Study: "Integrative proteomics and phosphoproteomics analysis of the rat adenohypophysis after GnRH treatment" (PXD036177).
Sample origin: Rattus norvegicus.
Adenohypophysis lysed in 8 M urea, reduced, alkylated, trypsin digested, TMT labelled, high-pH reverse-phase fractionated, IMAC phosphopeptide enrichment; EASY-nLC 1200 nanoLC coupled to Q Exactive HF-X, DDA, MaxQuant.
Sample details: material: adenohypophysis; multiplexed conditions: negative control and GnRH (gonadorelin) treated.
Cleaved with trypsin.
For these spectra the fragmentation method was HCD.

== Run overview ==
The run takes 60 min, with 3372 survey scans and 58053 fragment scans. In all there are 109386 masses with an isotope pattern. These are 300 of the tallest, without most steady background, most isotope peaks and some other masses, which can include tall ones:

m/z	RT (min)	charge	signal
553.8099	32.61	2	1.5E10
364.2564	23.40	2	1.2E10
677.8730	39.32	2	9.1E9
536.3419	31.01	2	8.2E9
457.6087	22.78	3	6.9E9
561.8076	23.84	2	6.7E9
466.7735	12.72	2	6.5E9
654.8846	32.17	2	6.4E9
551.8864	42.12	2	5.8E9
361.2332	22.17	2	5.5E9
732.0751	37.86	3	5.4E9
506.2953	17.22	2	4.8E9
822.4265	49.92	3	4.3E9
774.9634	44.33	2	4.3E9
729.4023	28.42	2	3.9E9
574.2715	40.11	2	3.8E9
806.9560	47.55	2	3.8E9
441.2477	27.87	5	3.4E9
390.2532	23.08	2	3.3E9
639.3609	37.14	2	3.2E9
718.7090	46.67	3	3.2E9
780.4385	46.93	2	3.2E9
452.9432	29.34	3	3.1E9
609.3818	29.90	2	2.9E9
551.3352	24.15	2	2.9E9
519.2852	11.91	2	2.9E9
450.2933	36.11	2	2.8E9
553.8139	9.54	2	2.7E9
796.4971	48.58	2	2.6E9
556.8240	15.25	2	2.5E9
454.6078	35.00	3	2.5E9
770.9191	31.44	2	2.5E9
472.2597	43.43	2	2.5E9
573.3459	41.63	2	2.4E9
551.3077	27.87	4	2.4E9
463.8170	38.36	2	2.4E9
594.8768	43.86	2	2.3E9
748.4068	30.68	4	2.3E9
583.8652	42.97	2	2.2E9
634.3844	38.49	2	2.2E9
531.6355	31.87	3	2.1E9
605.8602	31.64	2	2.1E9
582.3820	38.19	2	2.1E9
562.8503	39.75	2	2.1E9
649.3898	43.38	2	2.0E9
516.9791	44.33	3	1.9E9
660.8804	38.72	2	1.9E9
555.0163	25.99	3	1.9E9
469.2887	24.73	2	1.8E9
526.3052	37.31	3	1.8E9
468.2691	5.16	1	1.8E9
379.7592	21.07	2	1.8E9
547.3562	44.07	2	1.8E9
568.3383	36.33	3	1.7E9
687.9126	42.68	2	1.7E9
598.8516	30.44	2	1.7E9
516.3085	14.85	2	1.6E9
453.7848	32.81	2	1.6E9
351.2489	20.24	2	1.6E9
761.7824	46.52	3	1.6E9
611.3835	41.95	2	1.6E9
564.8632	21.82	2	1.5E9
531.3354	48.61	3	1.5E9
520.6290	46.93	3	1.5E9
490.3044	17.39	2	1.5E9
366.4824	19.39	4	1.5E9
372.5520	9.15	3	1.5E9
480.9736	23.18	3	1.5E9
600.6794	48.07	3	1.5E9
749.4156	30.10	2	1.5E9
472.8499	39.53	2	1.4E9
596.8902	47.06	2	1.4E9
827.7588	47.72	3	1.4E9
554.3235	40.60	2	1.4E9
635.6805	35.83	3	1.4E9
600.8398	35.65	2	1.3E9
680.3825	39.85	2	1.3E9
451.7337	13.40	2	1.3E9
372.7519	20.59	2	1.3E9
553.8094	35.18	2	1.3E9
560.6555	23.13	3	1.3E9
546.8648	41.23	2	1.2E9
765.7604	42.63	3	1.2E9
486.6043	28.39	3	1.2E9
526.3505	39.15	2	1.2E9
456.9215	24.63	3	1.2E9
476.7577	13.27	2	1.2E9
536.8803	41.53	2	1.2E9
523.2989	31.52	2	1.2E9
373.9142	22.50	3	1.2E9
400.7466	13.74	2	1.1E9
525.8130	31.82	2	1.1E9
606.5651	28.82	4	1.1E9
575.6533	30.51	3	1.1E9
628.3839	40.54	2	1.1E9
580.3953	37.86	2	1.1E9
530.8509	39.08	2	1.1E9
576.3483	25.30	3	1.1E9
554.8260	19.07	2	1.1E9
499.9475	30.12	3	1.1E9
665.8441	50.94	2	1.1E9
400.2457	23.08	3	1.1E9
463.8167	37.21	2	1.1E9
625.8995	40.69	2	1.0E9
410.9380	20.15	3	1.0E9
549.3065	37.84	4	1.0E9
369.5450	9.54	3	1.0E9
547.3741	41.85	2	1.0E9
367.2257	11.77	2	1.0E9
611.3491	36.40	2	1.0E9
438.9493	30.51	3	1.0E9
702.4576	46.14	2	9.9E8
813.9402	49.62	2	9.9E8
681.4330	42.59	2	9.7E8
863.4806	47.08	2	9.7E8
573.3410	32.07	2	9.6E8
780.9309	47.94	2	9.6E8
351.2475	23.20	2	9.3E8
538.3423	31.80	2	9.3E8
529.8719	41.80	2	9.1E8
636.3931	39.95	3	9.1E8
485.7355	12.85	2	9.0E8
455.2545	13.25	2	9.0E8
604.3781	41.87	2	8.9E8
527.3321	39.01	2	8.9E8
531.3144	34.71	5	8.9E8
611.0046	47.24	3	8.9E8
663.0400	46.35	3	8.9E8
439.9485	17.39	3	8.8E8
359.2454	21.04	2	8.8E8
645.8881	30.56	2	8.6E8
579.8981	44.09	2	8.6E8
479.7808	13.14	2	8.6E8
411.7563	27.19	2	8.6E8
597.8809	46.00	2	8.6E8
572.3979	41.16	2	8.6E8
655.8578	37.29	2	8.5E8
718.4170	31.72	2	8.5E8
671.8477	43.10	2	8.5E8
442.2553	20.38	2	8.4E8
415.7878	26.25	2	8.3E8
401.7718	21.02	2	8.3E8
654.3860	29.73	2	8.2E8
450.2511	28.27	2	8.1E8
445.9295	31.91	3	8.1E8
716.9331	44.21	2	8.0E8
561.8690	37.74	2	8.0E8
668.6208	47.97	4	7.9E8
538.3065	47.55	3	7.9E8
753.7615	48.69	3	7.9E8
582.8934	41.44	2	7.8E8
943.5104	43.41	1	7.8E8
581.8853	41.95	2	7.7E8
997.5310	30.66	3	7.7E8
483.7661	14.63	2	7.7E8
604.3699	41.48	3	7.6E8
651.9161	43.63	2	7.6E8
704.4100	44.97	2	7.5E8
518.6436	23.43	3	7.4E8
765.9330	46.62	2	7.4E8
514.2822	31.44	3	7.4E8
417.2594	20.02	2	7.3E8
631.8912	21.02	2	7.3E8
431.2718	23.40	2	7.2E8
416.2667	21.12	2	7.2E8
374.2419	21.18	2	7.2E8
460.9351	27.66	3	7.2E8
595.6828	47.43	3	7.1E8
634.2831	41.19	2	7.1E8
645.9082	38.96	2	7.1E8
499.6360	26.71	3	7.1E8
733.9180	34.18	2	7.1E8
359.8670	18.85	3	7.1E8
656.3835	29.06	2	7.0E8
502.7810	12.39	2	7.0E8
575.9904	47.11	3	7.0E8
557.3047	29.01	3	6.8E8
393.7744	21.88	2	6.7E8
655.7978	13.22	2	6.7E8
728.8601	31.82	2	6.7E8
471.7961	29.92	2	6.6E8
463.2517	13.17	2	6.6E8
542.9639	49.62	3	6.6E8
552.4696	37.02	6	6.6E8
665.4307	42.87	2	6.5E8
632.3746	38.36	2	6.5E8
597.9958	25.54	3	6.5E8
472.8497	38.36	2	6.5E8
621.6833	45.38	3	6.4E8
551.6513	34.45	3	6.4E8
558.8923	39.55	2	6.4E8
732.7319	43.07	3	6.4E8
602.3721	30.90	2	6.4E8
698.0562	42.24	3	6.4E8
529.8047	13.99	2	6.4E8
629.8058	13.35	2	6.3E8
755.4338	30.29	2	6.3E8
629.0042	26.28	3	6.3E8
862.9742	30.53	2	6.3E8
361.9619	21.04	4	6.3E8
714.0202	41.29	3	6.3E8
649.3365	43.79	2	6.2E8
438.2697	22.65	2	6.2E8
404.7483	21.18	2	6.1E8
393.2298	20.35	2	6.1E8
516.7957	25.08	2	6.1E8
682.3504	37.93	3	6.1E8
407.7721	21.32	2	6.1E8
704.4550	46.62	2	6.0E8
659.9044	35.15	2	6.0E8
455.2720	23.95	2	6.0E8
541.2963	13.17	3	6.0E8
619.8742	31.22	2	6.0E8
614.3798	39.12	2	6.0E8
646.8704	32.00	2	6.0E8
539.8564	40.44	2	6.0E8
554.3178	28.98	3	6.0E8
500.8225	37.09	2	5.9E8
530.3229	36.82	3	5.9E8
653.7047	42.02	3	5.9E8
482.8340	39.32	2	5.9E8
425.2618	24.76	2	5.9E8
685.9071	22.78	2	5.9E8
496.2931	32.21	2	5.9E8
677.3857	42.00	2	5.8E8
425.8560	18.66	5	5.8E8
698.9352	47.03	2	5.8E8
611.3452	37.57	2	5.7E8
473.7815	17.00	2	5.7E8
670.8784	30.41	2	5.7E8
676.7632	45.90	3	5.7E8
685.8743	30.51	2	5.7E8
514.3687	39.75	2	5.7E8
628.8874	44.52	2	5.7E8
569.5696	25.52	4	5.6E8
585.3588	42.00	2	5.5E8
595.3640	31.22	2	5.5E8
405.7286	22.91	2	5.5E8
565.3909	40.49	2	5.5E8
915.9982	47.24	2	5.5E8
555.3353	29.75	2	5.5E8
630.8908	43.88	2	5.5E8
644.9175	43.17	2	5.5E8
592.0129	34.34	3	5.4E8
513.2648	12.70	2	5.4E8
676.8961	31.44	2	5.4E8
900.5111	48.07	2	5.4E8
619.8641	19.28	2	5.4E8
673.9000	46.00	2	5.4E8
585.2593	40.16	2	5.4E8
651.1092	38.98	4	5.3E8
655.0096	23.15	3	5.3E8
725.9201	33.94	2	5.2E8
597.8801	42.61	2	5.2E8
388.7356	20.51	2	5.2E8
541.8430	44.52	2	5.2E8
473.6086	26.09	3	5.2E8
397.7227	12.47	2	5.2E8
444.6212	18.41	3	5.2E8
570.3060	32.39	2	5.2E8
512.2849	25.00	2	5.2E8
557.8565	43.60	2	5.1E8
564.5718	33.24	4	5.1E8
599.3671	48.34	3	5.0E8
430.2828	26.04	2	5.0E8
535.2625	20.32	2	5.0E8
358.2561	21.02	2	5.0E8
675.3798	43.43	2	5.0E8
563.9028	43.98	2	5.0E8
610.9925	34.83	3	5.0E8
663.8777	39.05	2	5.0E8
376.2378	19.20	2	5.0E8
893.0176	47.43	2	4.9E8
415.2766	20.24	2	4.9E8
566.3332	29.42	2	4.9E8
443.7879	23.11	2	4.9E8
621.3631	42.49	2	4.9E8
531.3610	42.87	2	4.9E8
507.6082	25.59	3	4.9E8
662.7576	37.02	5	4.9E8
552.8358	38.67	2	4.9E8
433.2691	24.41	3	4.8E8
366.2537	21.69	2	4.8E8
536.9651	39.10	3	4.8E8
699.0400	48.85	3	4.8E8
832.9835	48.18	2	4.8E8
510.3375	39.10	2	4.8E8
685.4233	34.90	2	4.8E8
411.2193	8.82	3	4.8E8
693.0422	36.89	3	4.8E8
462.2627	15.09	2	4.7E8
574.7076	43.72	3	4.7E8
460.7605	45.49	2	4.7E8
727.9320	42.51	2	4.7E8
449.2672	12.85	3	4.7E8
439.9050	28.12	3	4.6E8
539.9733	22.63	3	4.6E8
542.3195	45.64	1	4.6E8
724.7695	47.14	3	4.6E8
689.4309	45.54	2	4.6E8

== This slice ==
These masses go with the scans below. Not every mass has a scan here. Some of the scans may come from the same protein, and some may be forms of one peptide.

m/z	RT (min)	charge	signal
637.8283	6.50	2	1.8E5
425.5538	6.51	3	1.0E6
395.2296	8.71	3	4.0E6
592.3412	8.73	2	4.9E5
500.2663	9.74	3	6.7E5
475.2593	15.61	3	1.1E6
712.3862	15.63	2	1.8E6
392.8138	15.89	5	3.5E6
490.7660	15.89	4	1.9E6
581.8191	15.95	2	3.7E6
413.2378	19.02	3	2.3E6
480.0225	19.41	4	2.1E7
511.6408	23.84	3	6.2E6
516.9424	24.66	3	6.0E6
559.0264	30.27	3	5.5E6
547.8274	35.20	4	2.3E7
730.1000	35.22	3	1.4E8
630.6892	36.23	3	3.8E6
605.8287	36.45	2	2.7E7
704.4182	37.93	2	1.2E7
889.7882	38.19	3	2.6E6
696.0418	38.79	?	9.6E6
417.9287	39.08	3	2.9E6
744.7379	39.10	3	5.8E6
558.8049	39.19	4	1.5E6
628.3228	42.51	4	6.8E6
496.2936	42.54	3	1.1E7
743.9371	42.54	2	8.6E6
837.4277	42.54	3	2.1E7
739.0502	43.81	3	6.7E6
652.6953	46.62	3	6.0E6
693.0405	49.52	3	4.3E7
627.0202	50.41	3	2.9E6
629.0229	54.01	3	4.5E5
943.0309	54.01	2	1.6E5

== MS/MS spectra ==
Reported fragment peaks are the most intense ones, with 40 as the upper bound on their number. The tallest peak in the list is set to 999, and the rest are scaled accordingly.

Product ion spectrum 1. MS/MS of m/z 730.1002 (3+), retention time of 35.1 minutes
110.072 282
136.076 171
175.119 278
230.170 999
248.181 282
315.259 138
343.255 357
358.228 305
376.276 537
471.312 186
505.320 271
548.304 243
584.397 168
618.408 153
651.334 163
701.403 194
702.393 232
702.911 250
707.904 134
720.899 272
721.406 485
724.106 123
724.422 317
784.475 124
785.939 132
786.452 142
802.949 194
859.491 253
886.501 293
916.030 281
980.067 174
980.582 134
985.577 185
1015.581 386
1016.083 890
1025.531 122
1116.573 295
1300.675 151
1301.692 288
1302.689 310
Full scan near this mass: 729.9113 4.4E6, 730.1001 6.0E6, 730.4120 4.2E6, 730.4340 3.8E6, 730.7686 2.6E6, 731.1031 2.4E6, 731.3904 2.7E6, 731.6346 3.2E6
Candidate sequences: {"[TMT6plex]-QLLAEGNK[TMT6plex]EELEK[TMT6plex]": "99%"}
Source protein: Phosphoglucomutase 2 (Pgm2, F7FLB2)
Ion assignments: tag ion at 230.17; b(1) at 358.23; y(1) at 376.28; b(2) at 471.31; y(2) at 505.32; b(3) at 584.40; y(3) at 618.41; y(8)(2+) at 702.91; p-NH3(3+) at 724.42; b(5) at 784.48; b(10)(2+) at 785.94; y(10)(2+) at 802.95; y(11)(2+) at 859.49; y(12)(2+) at 916.03

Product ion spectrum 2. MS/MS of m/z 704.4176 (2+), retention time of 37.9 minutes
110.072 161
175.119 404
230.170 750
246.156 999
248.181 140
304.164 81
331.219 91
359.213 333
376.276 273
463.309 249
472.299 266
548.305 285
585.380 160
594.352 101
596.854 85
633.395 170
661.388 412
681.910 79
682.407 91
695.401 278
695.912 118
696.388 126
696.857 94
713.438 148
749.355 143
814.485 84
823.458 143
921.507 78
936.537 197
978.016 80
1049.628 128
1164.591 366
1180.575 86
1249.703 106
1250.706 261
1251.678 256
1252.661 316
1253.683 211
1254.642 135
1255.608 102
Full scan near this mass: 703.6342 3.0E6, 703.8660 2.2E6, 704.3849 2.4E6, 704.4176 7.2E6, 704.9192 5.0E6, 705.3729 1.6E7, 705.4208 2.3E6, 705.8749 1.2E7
Candidate sequences: {"[TMT6plex]-EILQTMSK[TMT6plex]": "99%"}
Source protein: Polyribonucleotide nucleotidyltransferase 1, mitochondrial (Pnpt1, G3V6G7)
Ion assignments: tag ion at 230.17; a(1) at 331.22; b(1) at 359.21; y(1) at 376.28; y(2) at 463.31; b(2) at 472.30; b(3) at 585.38; y(3) at 594.35; y(4) at 695.40; p-NH3(2+) at 695.91; b(4) at 713.44; b(5) at 814.49; y(5) at 823.46; y(6) at 936.54; y(7) at 1049.63

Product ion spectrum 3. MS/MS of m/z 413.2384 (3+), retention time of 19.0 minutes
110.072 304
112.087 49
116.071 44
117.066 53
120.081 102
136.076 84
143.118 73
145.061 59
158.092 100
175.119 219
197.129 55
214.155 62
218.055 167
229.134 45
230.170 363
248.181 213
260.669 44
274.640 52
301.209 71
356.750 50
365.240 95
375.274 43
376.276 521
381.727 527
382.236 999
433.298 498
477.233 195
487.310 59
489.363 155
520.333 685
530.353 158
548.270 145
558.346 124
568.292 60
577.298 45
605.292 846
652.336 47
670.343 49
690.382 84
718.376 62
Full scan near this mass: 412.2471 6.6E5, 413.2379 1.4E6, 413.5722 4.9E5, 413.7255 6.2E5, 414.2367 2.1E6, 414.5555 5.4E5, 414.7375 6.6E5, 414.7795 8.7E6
Candidate sequences: {"[TMT6plex]-SC[Carbamidomethyl]AGISGK[TMT6plex]": "99%"}
Source protein: ER lumen protein-retaining receptor 1 (Kdelr1, Q569A6) (or a close relative)
Ion assignments: tag ion at 230.17; y(3)(2+) at 260.67; y(1) at 376.28; y(2) at 433.30; b(2) at 477.23; y(3) at 520.33; b(3) at 548.27; a(4) at 577.30; b(4) at 605.29; a(5) at 690.38; b(5) at 718.38

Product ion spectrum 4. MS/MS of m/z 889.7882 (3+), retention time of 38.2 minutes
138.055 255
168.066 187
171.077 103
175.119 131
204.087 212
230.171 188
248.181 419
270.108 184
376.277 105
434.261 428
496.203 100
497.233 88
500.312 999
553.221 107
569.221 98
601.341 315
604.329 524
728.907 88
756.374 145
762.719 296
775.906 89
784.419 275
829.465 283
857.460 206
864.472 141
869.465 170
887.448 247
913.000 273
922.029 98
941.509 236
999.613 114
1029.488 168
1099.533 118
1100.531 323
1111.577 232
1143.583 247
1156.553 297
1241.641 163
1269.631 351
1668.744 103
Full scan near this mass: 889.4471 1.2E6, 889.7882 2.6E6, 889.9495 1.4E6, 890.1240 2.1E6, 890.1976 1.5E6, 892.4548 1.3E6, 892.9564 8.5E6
Candidate sequences: {"[TMT6plex]-YYAELC[Carbamidomethyl]APPGN[Deamidated]SDPEQLK[TMT6plex]R": "80%"}
Source protein: Phosphoglucomutase 2 (Pgm2, F7FLB2), if the peptide is right
Ion assignments: y(1) at 175.12; tag ion at 230.17; internal PGN[Deamidated] at 270.11; y(6)(2+) at 500.31; internal PPGN[Deamidated]SD at 569.22; y(8)(2+) at 601.34; b(4) at 756.37; y(12)-NH3(2+) at 775.91; y(12)(2+) at 784.42; b(5) at 869.47; y(6) at 999.61; b(6) at 1029.49; b(7) at 1100.53; b(13) at 1668.74

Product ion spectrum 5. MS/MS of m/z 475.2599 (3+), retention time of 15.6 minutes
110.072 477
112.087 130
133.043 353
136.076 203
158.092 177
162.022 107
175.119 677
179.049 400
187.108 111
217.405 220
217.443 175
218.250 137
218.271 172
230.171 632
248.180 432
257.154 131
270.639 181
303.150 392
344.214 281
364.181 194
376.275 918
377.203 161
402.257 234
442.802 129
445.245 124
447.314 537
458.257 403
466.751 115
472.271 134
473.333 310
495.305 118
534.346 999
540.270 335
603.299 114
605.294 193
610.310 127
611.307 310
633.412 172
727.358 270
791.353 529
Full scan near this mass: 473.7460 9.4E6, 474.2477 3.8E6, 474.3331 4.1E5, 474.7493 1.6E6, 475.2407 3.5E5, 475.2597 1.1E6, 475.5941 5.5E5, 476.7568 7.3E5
Candidate sequences: {"[TMT6plex]-NNM[Oxidation]ADVSAK[TMT6plex]": "99%"}
Source protein: RUS family member 1 (Rusf1, Q499P8)
Ion assignments: tag ion at 230.17; b(1) at 344.21; y(1) at 376.28; y(2) at 447.31; b(2) at 458.26; y(3) at 534.35; b(3) at 605.29; y(4) at 633.41; b(5)-CH4SO at 727.36; b(5) at 791.35

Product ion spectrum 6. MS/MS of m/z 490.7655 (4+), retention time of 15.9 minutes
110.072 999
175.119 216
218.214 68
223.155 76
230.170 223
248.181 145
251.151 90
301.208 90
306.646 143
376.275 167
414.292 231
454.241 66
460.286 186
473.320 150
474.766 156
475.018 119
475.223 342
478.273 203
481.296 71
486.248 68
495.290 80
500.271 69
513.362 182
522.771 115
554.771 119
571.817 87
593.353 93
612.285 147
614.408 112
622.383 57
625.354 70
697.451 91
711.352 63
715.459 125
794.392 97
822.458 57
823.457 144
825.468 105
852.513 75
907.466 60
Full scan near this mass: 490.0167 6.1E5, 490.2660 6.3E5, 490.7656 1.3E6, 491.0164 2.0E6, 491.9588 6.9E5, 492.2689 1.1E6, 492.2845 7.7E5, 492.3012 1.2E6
Candidate sequences: {"[TMT6plex]-ALVTTHHLM[Oxidation]VHGNER": "99%"}
Source protein: Clathrin coat assembly protein AP180 (Snap91, Q05140)
Ion assignments: immonium H at 110.07; y(1) at 175.12; internal HL-CO at 223.16; tag ion at 230.17; internal HL at 251.15; b(1) at 301.21; y(5)(2+) at 306.65; b(2) at 414.29; p-CH4SO(4+) at 474.77; p-CH4SO(4+) 13C at 475.02; y(4) at 475.22; b(7)(2+) at 495.29; b(3) at 513.36; y(9)-CH4SO(2+) at 522.77; y(9)(2+) at 554.77; y(5) at 612.29; b(4) at 614.41; b(9)(2+) at 625.35; b(5)-H2O at 697.45; y(6) at 711.35; b(5) at 715.46; y(7)-CH4SO at 794.39; b(6) at 852.51

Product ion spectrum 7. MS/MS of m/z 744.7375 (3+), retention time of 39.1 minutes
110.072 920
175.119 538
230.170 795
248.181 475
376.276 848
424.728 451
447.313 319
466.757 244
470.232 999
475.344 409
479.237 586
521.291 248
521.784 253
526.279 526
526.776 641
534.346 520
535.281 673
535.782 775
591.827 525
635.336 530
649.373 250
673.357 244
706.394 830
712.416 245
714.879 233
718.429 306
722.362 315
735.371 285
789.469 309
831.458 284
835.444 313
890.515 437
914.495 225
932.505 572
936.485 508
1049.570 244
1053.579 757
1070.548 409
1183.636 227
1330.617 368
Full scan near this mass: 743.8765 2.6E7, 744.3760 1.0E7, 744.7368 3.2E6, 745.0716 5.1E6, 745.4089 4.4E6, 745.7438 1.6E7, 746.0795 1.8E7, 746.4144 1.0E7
Candidate sequences: {"[TMT6plex]-HSLEC[Carbamidomethyl]TLILTEGDSAK[TMT6plex]": "99%"}
Source protein: DNA topoisomerase 2 (Top2b, A0A8I5Y7L4)
Ion assignments: immonium H at 110.07; tag ion at 230.17; y(1) at 376.28; y(2) at 447.31; b(6)-H2O(2+) at 470.23; b(6)(2+) at 479.24; b(7)-H2O(2+) at 526.78; y(3) at 534.35; b(7)(2+) at 535.78; y(4) at 649.37; y(5) at 706.39; y(6) at 835.44; y(7) at 936.49; y(8) at 1049.57; b(7) at 1070.55; b(8) at 1183.64

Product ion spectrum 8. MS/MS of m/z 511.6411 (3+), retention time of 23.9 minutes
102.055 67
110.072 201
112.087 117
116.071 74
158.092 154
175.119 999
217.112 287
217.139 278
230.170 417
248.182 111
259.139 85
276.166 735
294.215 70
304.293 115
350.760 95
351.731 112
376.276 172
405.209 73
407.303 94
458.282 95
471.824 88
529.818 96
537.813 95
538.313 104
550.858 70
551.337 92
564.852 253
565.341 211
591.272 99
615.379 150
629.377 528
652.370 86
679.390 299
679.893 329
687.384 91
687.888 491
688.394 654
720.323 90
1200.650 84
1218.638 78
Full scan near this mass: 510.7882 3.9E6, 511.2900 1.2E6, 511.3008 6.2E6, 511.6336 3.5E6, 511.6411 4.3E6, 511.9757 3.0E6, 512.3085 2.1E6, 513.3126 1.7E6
Candidate sequences: {"[TMT6plex]-K[TMT6plex]LLEGEETR": "99%"}
Source protein: Neurofilament medium polypeptide (Nefm, P12839) (or a close relative)
Ion assignments: immonium E at 102.06; immonium R-NH3 at 112.09; y(1)-NH3 at 158.09; y(1) at 175.12; tag ion at 230.17; y(2)-NH3 at 259.14; y(2) at 276.17; b(1)(2+) at 294.22; b(2)(2+) at 350.76; y(3) at 405.21; b(3)(2+) at 407.30; b(4)(2+) at 471.82; b(6)(2+) at 564.85; y(5) at 591.27; b(7)(2+) at 629.38; b(8)(2+) at 679.89; y(6) at 720.32

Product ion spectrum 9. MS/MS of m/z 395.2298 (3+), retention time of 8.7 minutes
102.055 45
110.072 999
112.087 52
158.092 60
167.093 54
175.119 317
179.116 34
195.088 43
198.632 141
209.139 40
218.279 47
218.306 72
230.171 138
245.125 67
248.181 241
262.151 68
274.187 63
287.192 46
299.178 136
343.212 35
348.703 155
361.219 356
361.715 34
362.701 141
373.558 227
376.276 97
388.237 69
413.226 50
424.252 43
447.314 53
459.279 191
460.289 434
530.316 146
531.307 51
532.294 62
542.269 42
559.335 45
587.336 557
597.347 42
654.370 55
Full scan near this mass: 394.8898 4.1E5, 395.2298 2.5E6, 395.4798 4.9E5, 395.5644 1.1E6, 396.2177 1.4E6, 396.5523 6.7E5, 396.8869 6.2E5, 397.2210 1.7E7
Candidate sequences: {"[TMT6plex]-GTAAGHVVSR": "99%"}
Source protein: Protocadherin gamma-C3 (Pcdhgc3, I6LBX8)
Ion assignments: immonium H at 110.07; immonium R-NH3 at 112.09; y(1)-NH3 at 158.09; internal GH-CO at 167.09; y(1) at 175.12; internal GH at 195.09; tag ion at 230.17; y(2)-NH3 at 245.13; y(2) at 262.15; b(1) at 287.19; y(5)(2+) at 299.18; y(3)-H2O at 343.21; y(3) at 361.22; b(6)(2+) at 362.70; b(2) at 388.24; b(3) at 459.28; y(4) at 460.29; b(4) at 530.32; b(5) at 587.34; y(5) at 597.35; y(6) at 654.37

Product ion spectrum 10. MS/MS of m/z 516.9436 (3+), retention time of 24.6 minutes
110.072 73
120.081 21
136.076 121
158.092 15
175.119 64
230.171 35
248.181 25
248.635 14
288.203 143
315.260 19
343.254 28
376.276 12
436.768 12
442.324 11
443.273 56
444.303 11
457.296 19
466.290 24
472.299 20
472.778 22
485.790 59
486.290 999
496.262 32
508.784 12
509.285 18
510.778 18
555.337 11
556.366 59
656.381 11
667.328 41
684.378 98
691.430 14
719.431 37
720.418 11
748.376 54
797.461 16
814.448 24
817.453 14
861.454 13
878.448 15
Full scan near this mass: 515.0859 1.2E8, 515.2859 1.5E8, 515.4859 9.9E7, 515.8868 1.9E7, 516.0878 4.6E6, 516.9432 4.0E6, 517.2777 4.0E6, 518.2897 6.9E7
Candidate sequences: {"[TMT6plex]-LVNYYGNPHSR": "99%"}
Source protein: Cysteine desulfurase (Nfs1, Q99P39)
Ion assignments: immonium H at 110.07; immonium Y at 136.08; y(1)-NH3 at 158.09; y(1) at 175.12; tag ion at 230.17; y(4)(2+) at 248.64; a(1) at 315.26; b(1) at 343.25; b(2) at 442.32; y(4) at 496.26; b(3) at 556.37; y(6) at 667.33; a(4) at 691.43; b(4) at 719.43

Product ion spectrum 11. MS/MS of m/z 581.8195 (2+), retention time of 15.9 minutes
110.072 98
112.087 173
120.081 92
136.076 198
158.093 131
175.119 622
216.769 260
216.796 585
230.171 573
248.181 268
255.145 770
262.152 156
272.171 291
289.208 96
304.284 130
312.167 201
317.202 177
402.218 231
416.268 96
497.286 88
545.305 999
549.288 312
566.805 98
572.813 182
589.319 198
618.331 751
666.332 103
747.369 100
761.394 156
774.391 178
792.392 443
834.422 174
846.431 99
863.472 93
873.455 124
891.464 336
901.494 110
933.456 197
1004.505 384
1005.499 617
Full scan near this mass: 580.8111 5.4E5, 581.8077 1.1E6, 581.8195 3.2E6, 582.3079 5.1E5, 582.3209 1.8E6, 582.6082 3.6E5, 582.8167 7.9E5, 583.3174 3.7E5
Candidate sequences: {"[TMT6plex]-SVSDSSVPR": "99%"}
Source protein: Bridge-like lipid transfer protein family member 1 (Bltp1, F1LVK0)
Ion assignments: immonium R-NH3 at 112.09; y(1)-NH3 at 158.09; y(1) at 175.12; tag ion at 230.17; y(2)-NH3 at 255.15; y(2) at 272.17; a(1) at 289.21; b(1) at 317.20; b(2) at 416.27; y(5) at 545.31; p-H2O(2+) at 572.81; b(4) at 618.33; y(7) at 747.37; b(6)-H2O at 774.39; b(6) at 792.39; y(8) at 846.43; a(7) at 863.47; b(7)-H2O at 873.46; b(7) at 891.46

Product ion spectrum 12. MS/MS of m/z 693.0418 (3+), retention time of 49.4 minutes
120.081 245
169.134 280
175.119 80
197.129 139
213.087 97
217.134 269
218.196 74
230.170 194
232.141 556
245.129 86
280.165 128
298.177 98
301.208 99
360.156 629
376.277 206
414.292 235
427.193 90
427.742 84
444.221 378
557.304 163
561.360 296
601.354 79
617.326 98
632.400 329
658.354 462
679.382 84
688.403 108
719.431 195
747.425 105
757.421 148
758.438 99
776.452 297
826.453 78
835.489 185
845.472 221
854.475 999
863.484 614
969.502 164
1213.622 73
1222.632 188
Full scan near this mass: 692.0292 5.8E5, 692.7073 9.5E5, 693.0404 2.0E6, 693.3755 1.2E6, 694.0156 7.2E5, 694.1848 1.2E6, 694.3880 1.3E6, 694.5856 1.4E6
Candidate sequences: {"[TMT6plex]-AIFASGSPFDPVTLPDGR selected as M+1": "90%"}
Source protein: NADP-dependent malic enzyme (Me1, P13697)
Ion assignments: immonium F at 120.08; internal PV-CO at 169.13; y(1) at 175.12; internal PV at 197.13; internal DP at 213.09; internal PF-CO at 217.13; tag ion at 230.17; y(2) at 232.14; internal PF at 245.13; internal PVT-H2O at 280.17; internal PVT at 298.18; b(1) at 301.21; internal PFD at 360.16; b(2) at 414.29; y(4)-NH3 at 427.19; y(8)(2+) at 427.74; y(4) at 444.22; y(5) at 557.30; b(3) at 561.36; b(4) at 632.40; y(6) at 658.35; b(5) at 719.43; y(7) at 757.42; b(6)-H2O at 758.44; b(6) at 776.45; a(7) at 835.49; b(7)-H2O at 845.47; y(8) at 854.48; b(7) at 863.48; y(9) at 969.50; y(11) at 1213.62; b(10) at 1222.63

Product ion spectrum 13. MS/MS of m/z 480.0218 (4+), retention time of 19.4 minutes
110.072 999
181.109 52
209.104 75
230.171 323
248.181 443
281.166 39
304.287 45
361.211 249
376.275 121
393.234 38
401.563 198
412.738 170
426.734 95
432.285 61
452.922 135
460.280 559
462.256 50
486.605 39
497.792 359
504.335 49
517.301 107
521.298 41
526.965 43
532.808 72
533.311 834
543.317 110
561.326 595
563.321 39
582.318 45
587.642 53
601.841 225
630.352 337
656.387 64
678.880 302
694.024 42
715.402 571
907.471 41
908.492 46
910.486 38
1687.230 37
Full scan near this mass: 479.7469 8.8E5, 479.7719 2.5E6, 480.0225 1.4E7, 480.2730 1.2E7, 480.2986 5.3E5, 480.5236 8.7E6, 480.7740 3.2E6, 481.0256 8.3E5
Candidate sequences: {"[TMT6plex]-MVTPHTFQPLTLFR": "40%"}
Source protein: RCG42540 (rCG_42540, A6K1T5), if the peptide is right
Ion assignments: immonium H at 110.07; tag ion at 230.17; b(1) at 361.21; a(2) at 432.29; y(11)(3+) at 452.92; b(2) at 460.28; y(12)(3+) at 486.61; b(3)-H2O at 543.32; b(3) at 561.33; y(10)(2+) at 630.35; y(11)(2+) at 678.88

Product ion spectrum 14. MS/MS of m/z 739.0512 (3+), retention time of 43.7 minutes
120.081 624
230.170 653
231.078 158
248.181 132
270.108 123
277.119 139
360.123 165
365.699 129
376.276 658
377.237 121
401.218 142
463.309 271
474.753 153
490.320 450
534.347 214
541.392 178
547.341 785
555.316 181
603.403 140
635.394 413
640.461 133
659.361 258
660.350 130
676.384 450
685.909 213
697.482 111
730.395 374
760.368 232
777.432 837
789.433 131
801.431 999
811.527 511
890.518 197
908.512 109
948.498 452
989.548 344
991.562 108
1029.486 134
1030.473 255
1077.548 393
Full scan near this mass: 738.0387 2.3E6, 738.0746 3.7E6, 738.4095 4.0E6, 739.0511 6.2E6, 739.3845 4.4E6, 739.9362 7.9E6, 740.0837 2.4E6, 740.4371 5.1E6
Candidate sequences: {"[TMT6plex]-ESVNAAFEM[Oxidation]TLTEGNK[TMT6plex]": "99%"}
Source protein: Enoyl-CoA hydratase, mitochondrial (Echs1, P14604)
Ion assignments: immonium F at 120.08; tag ion at 230.17; internal FE at 277.12; y(1) at 376.28; y(2) at 490.32; y(3) at 547.34; b(4) at 659.36; y(4) at 676.38; b(5) at 730.40; y(5) at 777.43; b(6) at 801.43; y(6) at 890.52; b(7) at 948.50; y(7) at 991.56; b(8) at 1077.55

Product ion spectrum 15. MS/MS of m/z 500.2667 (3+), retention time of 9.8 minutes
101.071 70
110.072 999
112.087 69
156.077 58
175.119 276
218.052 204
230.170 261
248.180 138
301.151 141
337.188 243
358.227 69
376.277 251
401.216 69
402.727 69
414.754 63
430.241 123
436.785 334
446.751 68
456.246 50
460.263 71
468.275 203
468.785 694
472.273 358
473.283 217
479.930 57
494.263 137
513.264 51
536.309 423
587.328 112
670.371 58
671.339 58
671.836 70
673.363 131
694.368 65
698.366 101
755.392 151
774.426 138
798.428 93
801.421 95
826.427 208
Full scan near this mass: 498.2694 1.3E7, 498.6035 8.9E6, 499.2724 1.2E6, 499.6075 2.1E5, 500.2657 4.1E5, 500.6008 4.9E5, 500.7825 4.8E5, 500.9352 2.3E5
Candidate sequences: {"[TMT6plex]-GANPEGAHC[Carbamidomethyl]K[TMT6plex]": "99%"}
Source protein: Protocadherin gamma-C3 (Pcdhgc3, I6LBX8)
Ion assignments: immonium H at 110.07; tag ion at 230.17; y(3)(2+) at 337.19; b(2) at 358.23; y(1) at 376.28; y(5)(2+) at 401.22; b(3) at 472.27; p-H2O(3+) at 494.26; y(2) at 536.31; a(5) at 670.37; y(3) at 673.36; b(5) at 698.37; b(6) at 755.39; a(7) at 798.43; y(5) at 801.42; b(7) at 826.43

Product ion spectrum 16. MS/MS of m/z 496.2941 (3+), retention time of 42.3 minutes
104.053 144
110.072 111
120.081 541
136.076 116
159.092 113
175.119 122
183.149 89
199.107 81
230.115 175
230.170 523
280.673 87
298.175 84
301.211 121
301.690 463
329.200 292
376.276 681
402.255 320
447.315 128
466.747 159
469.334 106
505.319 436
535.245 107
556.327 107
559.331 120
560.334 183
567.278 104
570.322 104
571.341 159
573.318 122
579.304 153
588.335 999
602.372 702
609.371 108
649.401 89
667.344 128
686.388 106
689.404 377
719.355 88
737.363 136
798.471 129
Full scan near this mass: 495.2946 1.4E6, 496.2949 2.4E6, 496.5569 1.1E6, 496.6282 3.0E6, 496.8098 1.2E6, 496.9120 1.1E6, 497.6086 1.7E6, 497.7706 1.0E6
Candidate sequences: {"[TMT6plex]-ATWPLSPEK[TMT6plex]": "99%"}
Source protein: RUS family member 1 (Rusf1, Q499P8)
Ion assignments: immonium W at 159.09; tag ion at 230.17; internal PLS at 298.18; b(1) at 301.21; y(3)(2+) at 301.69; y(1) at 376.28; b(2) at 402.26; y(2) at 505.32; b(3)-H2O at 570.32; b(3) at 588.34; y(3) at 602.37; y(4) at 689.40; b(5) at 798.47

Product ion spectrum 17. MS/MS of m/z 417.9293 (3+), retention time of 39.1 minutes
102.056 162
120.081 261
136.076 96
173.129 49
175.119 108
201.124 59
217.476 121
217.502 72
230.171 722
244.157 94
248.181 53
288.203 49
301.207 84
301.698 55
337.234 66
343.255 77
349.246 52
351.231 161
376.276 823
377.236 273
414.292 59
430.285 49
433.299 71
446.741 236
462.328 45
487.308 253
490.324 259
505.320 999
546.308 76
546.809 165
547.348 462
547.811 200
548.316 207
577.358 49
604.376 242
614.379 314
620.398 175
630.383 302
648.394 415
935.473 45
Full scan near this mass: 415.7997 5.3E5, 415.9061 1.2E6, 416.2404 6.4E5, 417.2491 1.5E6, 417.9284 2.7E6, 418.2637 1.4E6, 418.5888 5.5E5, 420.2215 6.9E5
Candidate sequences: {"[TMT6plex]-FLGTVEK[TMT6plex]": "99%"}
Source protein: Cold shock domain-containing protein E1 (Csde1, P18395)
Ion assignments: immonium E at 102.06; immonium F at 120.08; internal TV-CO at 173.13; internal TV at 201.12; tag ion at 230.17; y(2)-H2O(2+) at 244.16; a(1) at 349.25; y(1) at 376.28; b(1) at 377.24; a(2) at 462.33; y(2)-H2O at 487.31; b(2) at 490.32; y(2) at 505.32; b(3) at 547.35; a(4) at 620.40; b(4)-H2O at 630.38; b(4) at 648.39

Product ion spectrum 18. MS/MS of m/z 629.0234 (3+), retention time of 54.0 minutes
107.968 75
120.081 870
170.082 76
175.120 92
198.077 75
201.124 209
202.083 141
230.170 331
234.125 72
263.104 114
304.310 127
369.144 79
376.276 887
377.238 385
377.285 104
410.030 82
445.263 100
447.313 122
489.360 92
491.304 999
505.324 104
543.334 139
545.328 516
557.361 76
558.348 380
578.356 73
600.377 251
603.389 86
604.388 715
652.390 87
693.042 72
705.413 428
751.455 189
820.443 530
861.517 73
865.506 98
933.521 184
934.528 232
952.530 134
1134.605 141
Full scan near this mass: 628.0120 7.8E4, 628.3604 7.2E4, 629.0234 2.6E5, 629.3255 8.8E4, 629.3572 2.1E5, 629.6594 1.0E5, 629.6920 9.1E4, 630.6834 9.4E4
Candidate sequences: {"[TMT6plex]-NTLFN[Deamidated]LSNFLDK[TMT6plex]": "99%"}
Source protein: Clathrin coat assembly protein AP180 (Snap91, Q05140) (or a close relative)
Ion assignments: immonium F at 120.08; internal LS at 201.12; internal SN at 202.08; tag ion at 230.17; internal FN[Deamidated] at 263.10; y(1) at 376.28; b(2) at 445.26; y(2) at 491.30; b(3) at 558.35; y(3) at 604.39; b(4) at 705.41; y(4) at 751.46; b(5) at 820.44; y(5) at 865.51; b(6) at 933.52; y(6)-H2O at 934.53; y(6) at 952.53; b(8) at 1134.61

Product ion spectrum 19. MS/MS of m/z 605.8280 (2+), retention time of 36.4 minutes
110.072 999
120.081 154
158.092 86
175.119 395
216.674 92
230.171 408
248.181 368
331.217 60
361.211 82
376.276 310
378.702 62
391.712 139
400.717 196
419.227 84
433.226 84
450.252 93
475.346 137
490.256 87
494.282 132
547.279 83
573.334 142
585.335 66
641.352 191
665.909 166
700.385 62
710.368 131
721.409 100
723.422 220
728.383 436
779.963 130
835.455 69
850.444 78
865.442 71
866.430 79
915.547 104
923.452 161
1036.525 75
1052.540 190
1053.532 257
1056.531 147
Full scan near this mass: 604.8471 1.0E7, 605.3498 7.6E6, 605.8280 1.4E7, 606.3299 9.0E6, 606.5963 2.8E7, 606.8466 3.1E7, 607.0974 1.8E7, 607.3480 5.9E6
Candidate sequences: {"[TMT6plex]-MEFGTAGLR": "99%"}
Source protein: Phosphoglucomutase 2 (Pgm2, F7FLB2)
Ion assignments: immonium F at 120.08; y(1)-NH3 at 158.09; y(1) at 175.12; tag ion at 230.17; b(1) at 361.21; b(2) at 490.26; y(7) at 721.41; y(8) at 850.44; b(6) at 866.43; b(7) at 923.45; b(8) at 1036.53

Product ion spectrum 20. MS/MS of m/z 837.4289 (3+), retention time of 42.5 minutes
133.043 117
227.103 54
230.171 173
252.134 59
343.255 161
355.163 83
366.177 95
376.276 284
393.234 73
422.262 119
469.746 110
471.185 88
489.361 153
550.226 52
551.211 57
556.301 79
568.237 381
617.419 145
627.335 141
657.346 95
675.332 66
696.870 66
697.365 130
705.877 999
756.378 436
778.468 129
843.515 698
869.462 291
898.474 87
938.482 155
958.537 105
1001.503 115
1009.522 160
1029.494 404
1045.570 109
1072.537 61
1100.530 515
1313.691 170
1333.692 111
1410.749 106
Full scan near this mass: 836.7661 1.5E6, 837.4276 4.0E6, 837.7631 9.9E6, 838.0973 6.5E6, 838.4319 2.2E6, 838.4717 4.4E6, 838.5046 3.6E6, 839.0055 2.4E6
Candidate sequences: {"[TMT6plex]-YYAELC[Carbamidomethyl]APPGNSDPEQLK[TMT6plex]": "99%"}
Source protein: Phosphoglucomutase 2 (Pgm2, F7FLB2)
Ion assignments: immonium C(cam) at 133.04; internal PE at 227.10; tag ion at 230.17; internal PPG at 252.13; internal PEQ at 355.16; internal PPGN at 366.18; y(1) at 376.28; b(1) at 393.23; y(5)(2+) at 422.26; internal PGNSD at 471.19; y(2) at 489.36; b(2) at 556.30; internal PPGNSD at 568.24; y(3) at 617.42; b(3) at 627.34; y(10)(2+) at 657.35; y(11)-H2O(2+) at 696.87; y(11)-NH3(2+) at 697.37; y(11)(2+) at 705.88; b(4) at 756.38; y(5) at 843.52; b(5) at 869.46; y(6) at 958.54; a(6) at 1001.50; b(6) at 1029.49; y(7) at 1045.57; a(7) at 1072.54; b(7) at 1100.53; y(10) at 1313.69; y(11) at 1410.75

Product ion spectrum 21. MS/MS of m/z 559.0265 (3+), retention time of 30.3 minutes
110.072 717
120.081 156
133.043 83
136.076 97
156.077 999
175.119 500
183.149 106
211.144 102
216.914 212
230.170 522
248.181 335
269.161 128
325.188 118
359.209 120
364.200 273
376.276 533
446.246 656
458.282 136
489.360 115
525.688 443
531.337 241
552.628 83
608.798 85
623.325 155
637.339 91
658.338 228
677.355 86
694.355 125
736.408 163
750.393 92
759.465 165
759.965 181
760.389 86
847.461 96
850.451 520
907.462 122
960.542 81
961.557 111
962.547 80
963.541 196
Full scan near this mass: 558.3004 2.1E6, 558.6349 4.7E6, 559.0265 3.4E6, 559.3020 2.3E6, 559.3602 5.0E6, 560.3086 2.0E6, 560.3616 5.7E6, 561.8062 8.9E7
Candidate sequences: {"[TMT6plex]-EK[TMT6plex]VEELIK[TMT6plex]": "35%"}
Source protein: DNA topoisomerase 2 (Top2b, A0A8I5Y7L4), if the peptide is right
Ion assignments: tag ion at 230.17; b(1) at 359.21; y(1) at 376.28; y(2) at 489.36

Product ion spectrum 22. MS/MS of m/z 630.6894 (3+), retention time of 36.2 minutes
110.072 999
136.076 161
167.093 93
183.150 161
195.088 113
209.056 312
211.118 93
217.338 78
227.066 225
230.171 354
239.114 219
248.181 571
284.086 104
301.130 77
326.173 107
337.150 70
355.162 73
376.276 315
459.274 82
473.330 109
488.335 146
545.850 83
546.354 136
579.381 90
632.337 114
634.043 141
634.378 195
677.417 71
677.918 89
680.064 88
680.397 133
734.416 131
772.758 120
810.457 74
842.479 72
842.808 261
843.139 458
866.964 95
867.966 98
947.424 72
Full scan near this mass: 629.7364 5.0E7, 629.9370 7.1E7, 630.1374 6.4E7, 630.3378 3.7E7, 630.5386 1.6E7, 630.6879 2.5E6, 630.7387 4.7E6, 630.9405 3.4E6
Candidate sequences: {"[TMT6plex]-WDRNPLTSESVK[TMT6plex]": "60%"}
Source protein: Phosphoglucomutase 2 (Pgm2, F7FLB2), if the peptide is right
Ion assignments: tag ion at 230.17; y(1) at 376.28; y(10)(2+) at 680.40

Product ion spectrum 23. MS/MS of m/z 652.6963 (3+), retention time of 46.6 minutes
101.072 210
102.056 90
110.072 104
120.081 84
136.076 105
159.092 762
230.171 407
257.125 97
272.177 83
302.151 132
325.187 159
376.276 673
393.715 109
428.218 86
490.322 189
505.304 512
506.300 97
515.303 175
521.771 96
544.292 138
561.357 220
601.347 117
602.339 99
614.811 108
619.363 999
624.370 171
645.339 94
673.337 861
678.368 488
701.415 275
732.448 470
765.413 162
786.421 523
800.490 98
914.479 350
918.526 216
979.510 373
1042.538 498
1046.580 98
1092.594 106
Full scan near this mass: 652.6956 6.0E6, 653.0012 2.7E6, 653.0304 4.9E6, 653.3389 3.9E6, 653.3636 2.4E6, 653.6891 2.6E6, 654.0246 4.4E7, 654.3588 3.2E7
Candidate sequences: {"[TMT6plex]-GEVYPFGIVGM[Oxidation]ANK[TMT6plex]": "99%"}
Source protein: Cold shock domain-containing protein E1 (Csde1, P18395)
Ion assignments: immonium E at 102.06; immonium F at 120.08; immonium Y at 136.08; tag ion at 230.17; internal PFG at 302.15; y(1) at 376.28; y(2) at 490.32; b(3) at 515.30; y(3) at 561.36; b(4) at 678.37; y(5)-CH4SO at 701.42; y(5) at 765.41; b(7) at 979.51; b(8) at 1092.59

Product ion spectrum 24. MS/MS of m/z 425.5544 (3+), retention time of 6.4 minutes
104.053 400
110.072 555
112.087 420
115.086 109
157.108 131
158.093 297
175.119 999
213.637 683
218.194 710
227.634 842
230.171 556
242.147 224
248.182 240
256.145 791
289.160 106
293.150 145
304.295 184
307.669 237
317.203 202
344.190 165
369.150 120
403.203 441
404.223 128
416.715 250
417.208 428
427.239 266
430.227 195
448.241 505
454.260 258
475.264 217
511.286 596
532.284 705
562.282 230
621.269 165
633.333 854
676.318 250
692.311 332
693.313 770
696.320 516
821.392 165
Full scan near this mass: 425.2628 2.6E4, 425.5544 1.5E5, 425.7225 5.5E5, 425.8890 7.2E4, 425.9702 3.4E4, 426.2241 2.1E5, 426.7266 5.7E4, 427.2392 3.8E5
Candidate sequences: {"[TMT6plex]-SHGMTGAQTR": "99%"}
Source protein: Bridge-like lipid transfer protein family member 1 (Bltp1, F1LVK0)
Ion assignments: immonium M at 104.05; immonium H at 110.07; immonium R-NH3 at 112.09; y(1)-H2O at 157.11; y(1)-NH3 at 158.09; y(1) at 175.12; b(2)(2+) at 227.63; tag ion at 230.17; b(3)(2+) at 256.15; b(1) at 317.20; y(3) at 404.22; b(2) at 454.26; y(4) at 475.26; b(3) at 511.29; y(5) at 532.28; y(6) at 633.33; y(8) at 821.39

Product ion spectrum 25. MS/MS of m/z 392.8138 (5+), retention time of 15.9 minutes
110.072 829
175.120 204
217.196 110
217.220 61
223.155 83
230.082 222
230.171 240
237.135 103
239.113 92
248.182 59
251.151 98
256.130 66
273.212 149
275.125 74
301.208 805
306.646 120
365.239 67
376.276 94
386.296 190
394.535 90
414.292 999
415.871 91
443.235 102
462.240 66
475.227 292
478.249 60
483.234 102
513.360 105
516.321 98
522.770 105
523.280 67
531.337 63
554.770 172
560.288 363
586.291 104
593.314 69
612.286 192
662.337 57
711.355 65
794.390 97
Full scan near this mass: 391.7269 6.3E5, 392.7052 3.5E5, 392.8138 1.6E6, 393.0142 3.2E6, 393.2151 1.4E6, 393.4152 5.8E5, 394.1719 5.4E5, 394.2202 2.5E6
The same neutral mass as scan 6, in a different charge state and at about the same time. Recurring here: scan 6's b(2), b(3), y(1), y(4), y(5), y(5)(2+), y(6) and y(9)(2+).
Candidate sequences: {"[TMT6plex]-ALVTTHHLM[Oxidation]VHGNER": "99%"}
Source protein: Clathrin coat assembly protein AP180 (Snap91, Q05140)
Ion assignments: immonium H at 110.07; y(1) at 175.12; internal HL-CO at 223.16; tag ion at 230.17; internal VH at 237.14; internal TH at 239.11; internal HL at 251.15; a(1) at 273.21; internal HH at 275.13; b(1) at 301.21; y(5)(2+) at 306.65; a(2) at 386.30; b(2) at 414.29; y(10)(3+) at 415.87; y(4) at 475.23; y(12)(3+) at 483.23; b(3) at 513.36; y(9)-CH4SO(2+) at 522.77; y(9)(2+) at 554.77; y(5) at 612.29; y(6) at 711.36; y(7)-CH4SO at 794.39

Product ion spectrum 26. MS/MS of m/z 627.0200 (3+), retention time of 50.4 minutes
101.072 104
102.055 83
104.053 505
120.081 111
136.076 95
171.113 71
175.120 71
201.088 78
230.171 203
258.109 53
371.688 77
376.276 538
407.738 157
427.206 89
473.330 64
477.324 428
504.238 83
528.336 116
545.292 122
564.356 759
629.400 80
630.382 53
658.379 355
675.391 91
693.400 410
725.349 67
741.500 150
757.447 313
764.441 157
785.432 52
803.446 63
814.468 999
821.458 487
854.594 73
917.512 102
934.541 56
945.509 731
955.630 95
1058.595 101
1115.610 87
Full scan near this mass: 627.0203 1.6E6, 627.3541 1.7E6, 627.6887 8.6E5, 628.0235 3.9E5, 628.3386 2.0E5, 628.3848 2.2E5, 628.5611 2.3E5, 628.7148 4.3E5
Candidate sequences: {"[TMT6plex]-EWLVGMLGAESTK[TMT6plex]": "99%"}
Source protein: DNA topoisomerase 2 (Top2b, A0A8I5Y7L4)
Ion assignments: immonium E at 102.06; immonium M at 104.05; internal LG at 171.11; internal AE at 201.09; tag ion at 230.17; internal GAE at 258.11; y(1) at 376.28; y(2) at 477.32; b(2) at 545.29; y(3) at 564.36; a(3) at 630.38; b(3) at 658.38; y(4)-H2O at 675.39; y(4) at 693.40; b(4) at 757.45; y(5) at 764.44; y(6)-H2O at 803.45; b(5) at 814.47; y(6) at 821.46; y(7)-NH3 at 917.51; y(7) at 934.54; b(6) at 945.51; b(7) at 1058.60; b(8) at 1115.61

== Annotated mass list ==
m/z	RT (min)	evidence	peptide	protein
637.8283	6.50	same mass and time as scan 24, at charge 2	[TMT6plex]-SHGMTGAQTR	Bltp1
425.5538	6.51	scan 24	[TMT6plex]-SHGMTGAQTR	Bltp1
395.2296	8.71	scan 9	[TMT6plex]-GTAAGHVVSR	Pcdhgc3
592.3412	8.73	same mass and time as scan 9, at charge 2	[TMT6plex]-GTAAGHVVSR	Pcdhgc3
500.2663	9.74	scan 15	[TMT6plex]-GANPEGAHC[Carbamidomethyl]K[TMT6plex]	Pcdhgc3
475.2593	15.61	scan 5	[TMT6plex]-NNM[Oxidation]ADVSAK[TMT6plex]	Rusf1
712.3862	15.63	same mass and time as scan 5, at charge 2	[TMT6plex]-NNM[Oxidation]ADVSAK[TMT6plex]	Rusf1
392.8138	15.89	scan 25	[TMT6plex]-ALVTTHHLM[Oxidation]VHGNER	Snap91
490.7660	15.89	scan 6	[TMT6plex]-ALVTTHHLM[Oxidation]VHGNER	Snap91
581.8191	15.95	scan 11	[TMT6plex]-SVSDSSVPR	Bltp1
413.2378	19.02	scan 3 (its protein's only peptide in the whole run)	[TMT6plex]-SC[Carbamidomethyl]AGISGK[TMT6plex]	Kdelr1 (or a close relative) (rests on one peptide)
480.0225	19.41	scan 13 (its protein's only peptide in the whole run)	[TMT6plex]-MVTPHTFQPLTLFR (only a guess)	RCG42540 (A6K1T5), if the peptide is right (rests on one peptide)
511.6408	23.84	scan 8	[TMT6plex]-K[TMT6plex]LLEGEETR	Nefm (or a close relative)
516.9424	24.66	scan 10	[TMT6plex]-LVNYYGNPHSR	Nfs1
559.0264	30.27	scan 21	[TMT6plex]-EK[TMT6plex]VEELIK[TMT6plex] (only a guess)	Top2b, if the peptide is right
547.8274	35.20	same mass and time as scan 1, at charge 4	[TMT6plex]-QLLAEGNK[TMT6plex]EELEK[TMT6plex]	Pgm2
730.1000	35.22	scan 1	[TMT6plex]-QLLAEGNK[TMT6plex]EELEK[TMT6plex]	Pgm2
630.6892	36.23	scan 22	[TMT6plex]-WDRNPLTSESVK[TMT6plex] (uncertain)	Pgm2, if the peptide is right
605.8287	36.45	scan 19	[TMT6plex]-MEFGTAGLR	Pgm2
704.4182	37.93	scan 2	[TMT6plex]-EILQTMSK[TMT6plex]	Pnpt1
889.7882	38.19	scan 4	[TMT6plex]-YYAELC[Carbamidomethyl]APPGN[Deamidated]SDPEQLK[TMT6plex]R (uncertain)	Pgm2, if the peptide is right
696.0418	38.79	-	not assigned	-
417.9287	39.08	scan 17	[TMT6plex]-FLGTVEK[TMT6plex]	Csde1
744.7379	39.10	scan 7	[TMT6plex]-HSLEC[Carbamidomethyl]TLILTEGDSAK[TMT6plex]	Top2b
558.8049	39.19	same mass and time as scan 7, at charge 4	[TMT6plex]-HSLEC[Carbamidomethyl]TLILTEGDSAK[TMT6plex]	Top2b
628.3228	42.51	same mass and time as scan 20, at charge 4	[TMT6plex]-YYAELC[Carbamidomethyl]APPGNSDPEQLK[TMT6plex]	Pgm2
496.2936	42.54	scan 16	[TMT6plex]-ATWPLSPEK[TMT6plex]	Rusf1
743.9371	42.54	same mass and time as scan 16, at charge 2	[TMT6plex]-ATWPLSPEK[TMT6plex]	Rusf1
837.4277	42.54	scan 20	[TMT6plex]-YYAELC[Carbamidomethyl]APPGNSDPEQLK[TMT6plex]	Pgm2
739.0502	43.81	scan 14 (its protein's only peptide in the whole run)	[TMT6plex]-ESVNAAFEM[Oxidation]TLTEGNK[TMT6plex]	Echs1 (rests on one peptide)
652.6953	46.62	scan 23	[TMT6plex]-GEVYPFGIVGM[Oxidation]ANK[TMT6plex]	Csde1
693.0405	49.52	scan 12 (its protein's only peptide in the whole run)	[TMT6plex]-AIFASGSPFDPVTLPDGR selected as M+1	Me1 (rests on one peptide)
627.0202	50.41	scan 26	[TMT6plex]-EWLVGMLGAESTK[TMT6plex]	Top2b
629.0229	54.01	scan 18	[TMT6plex]-NTLFN[Deamidated]LSNFLDK[TMT6plex]	Snap91 (or a close relative)
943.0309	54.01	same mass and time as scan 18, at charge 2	[TMT6plex]-NTLFN[Deamidated]LSNFLDK[TMT6plex]	Snap91 (or a close relative)

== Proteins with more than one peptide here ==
- Scans 1, 19 and 20: 3 peptides of Phosphoglucomutase 2 (Pgm2, F7FLB2). These scans cover residues 68-80, 86-94 and 599-616 of its 643 residues. Scans 4 and 22 may belong here too.
- Scans 5 and 16: 2 peptides of RUS family member 1 (Rusf1, Q499P8). These scans cover residues 220-228 and 455-463 of its 466 residues.
- Scans 6, 18 and 25: 2 peptides of Clathrin coat assembly protein AP180 (Snap91, Q05140). These scans cover residues 78-92 and 101-112 of its 915 residues. 1 of the peptides could also come from a close relative.
- Scans 7 and 26: 2 peptides of DNA topoisomerase 2 (Top2b, A0A8I5Y7L4). These scans cover residues 460-475 and 1044-1056 of its 1614 residues. Scan 21 may belong here too.
- Scans 9 and 15: 2 peptides of Protocadherin gamma-C3 (Pcdhgc3, I6LBX8). These scans cover residues 328-337 and 583-592 of its 934 residues.
- Scans 11 and 24: 2 peptides of Bridge-like lipid transfer protein family member 1 (Bltp1, F1LVK0). These scans cover residues 2991-3000 and 4404-4412 of its 5042 residues.
- Scans 17 and 23: 2 peptides of Cold shock domain-containing protein E1 (Csde1, P18395). These scans cover residues 428-434 and 629-642 of its 798 residues.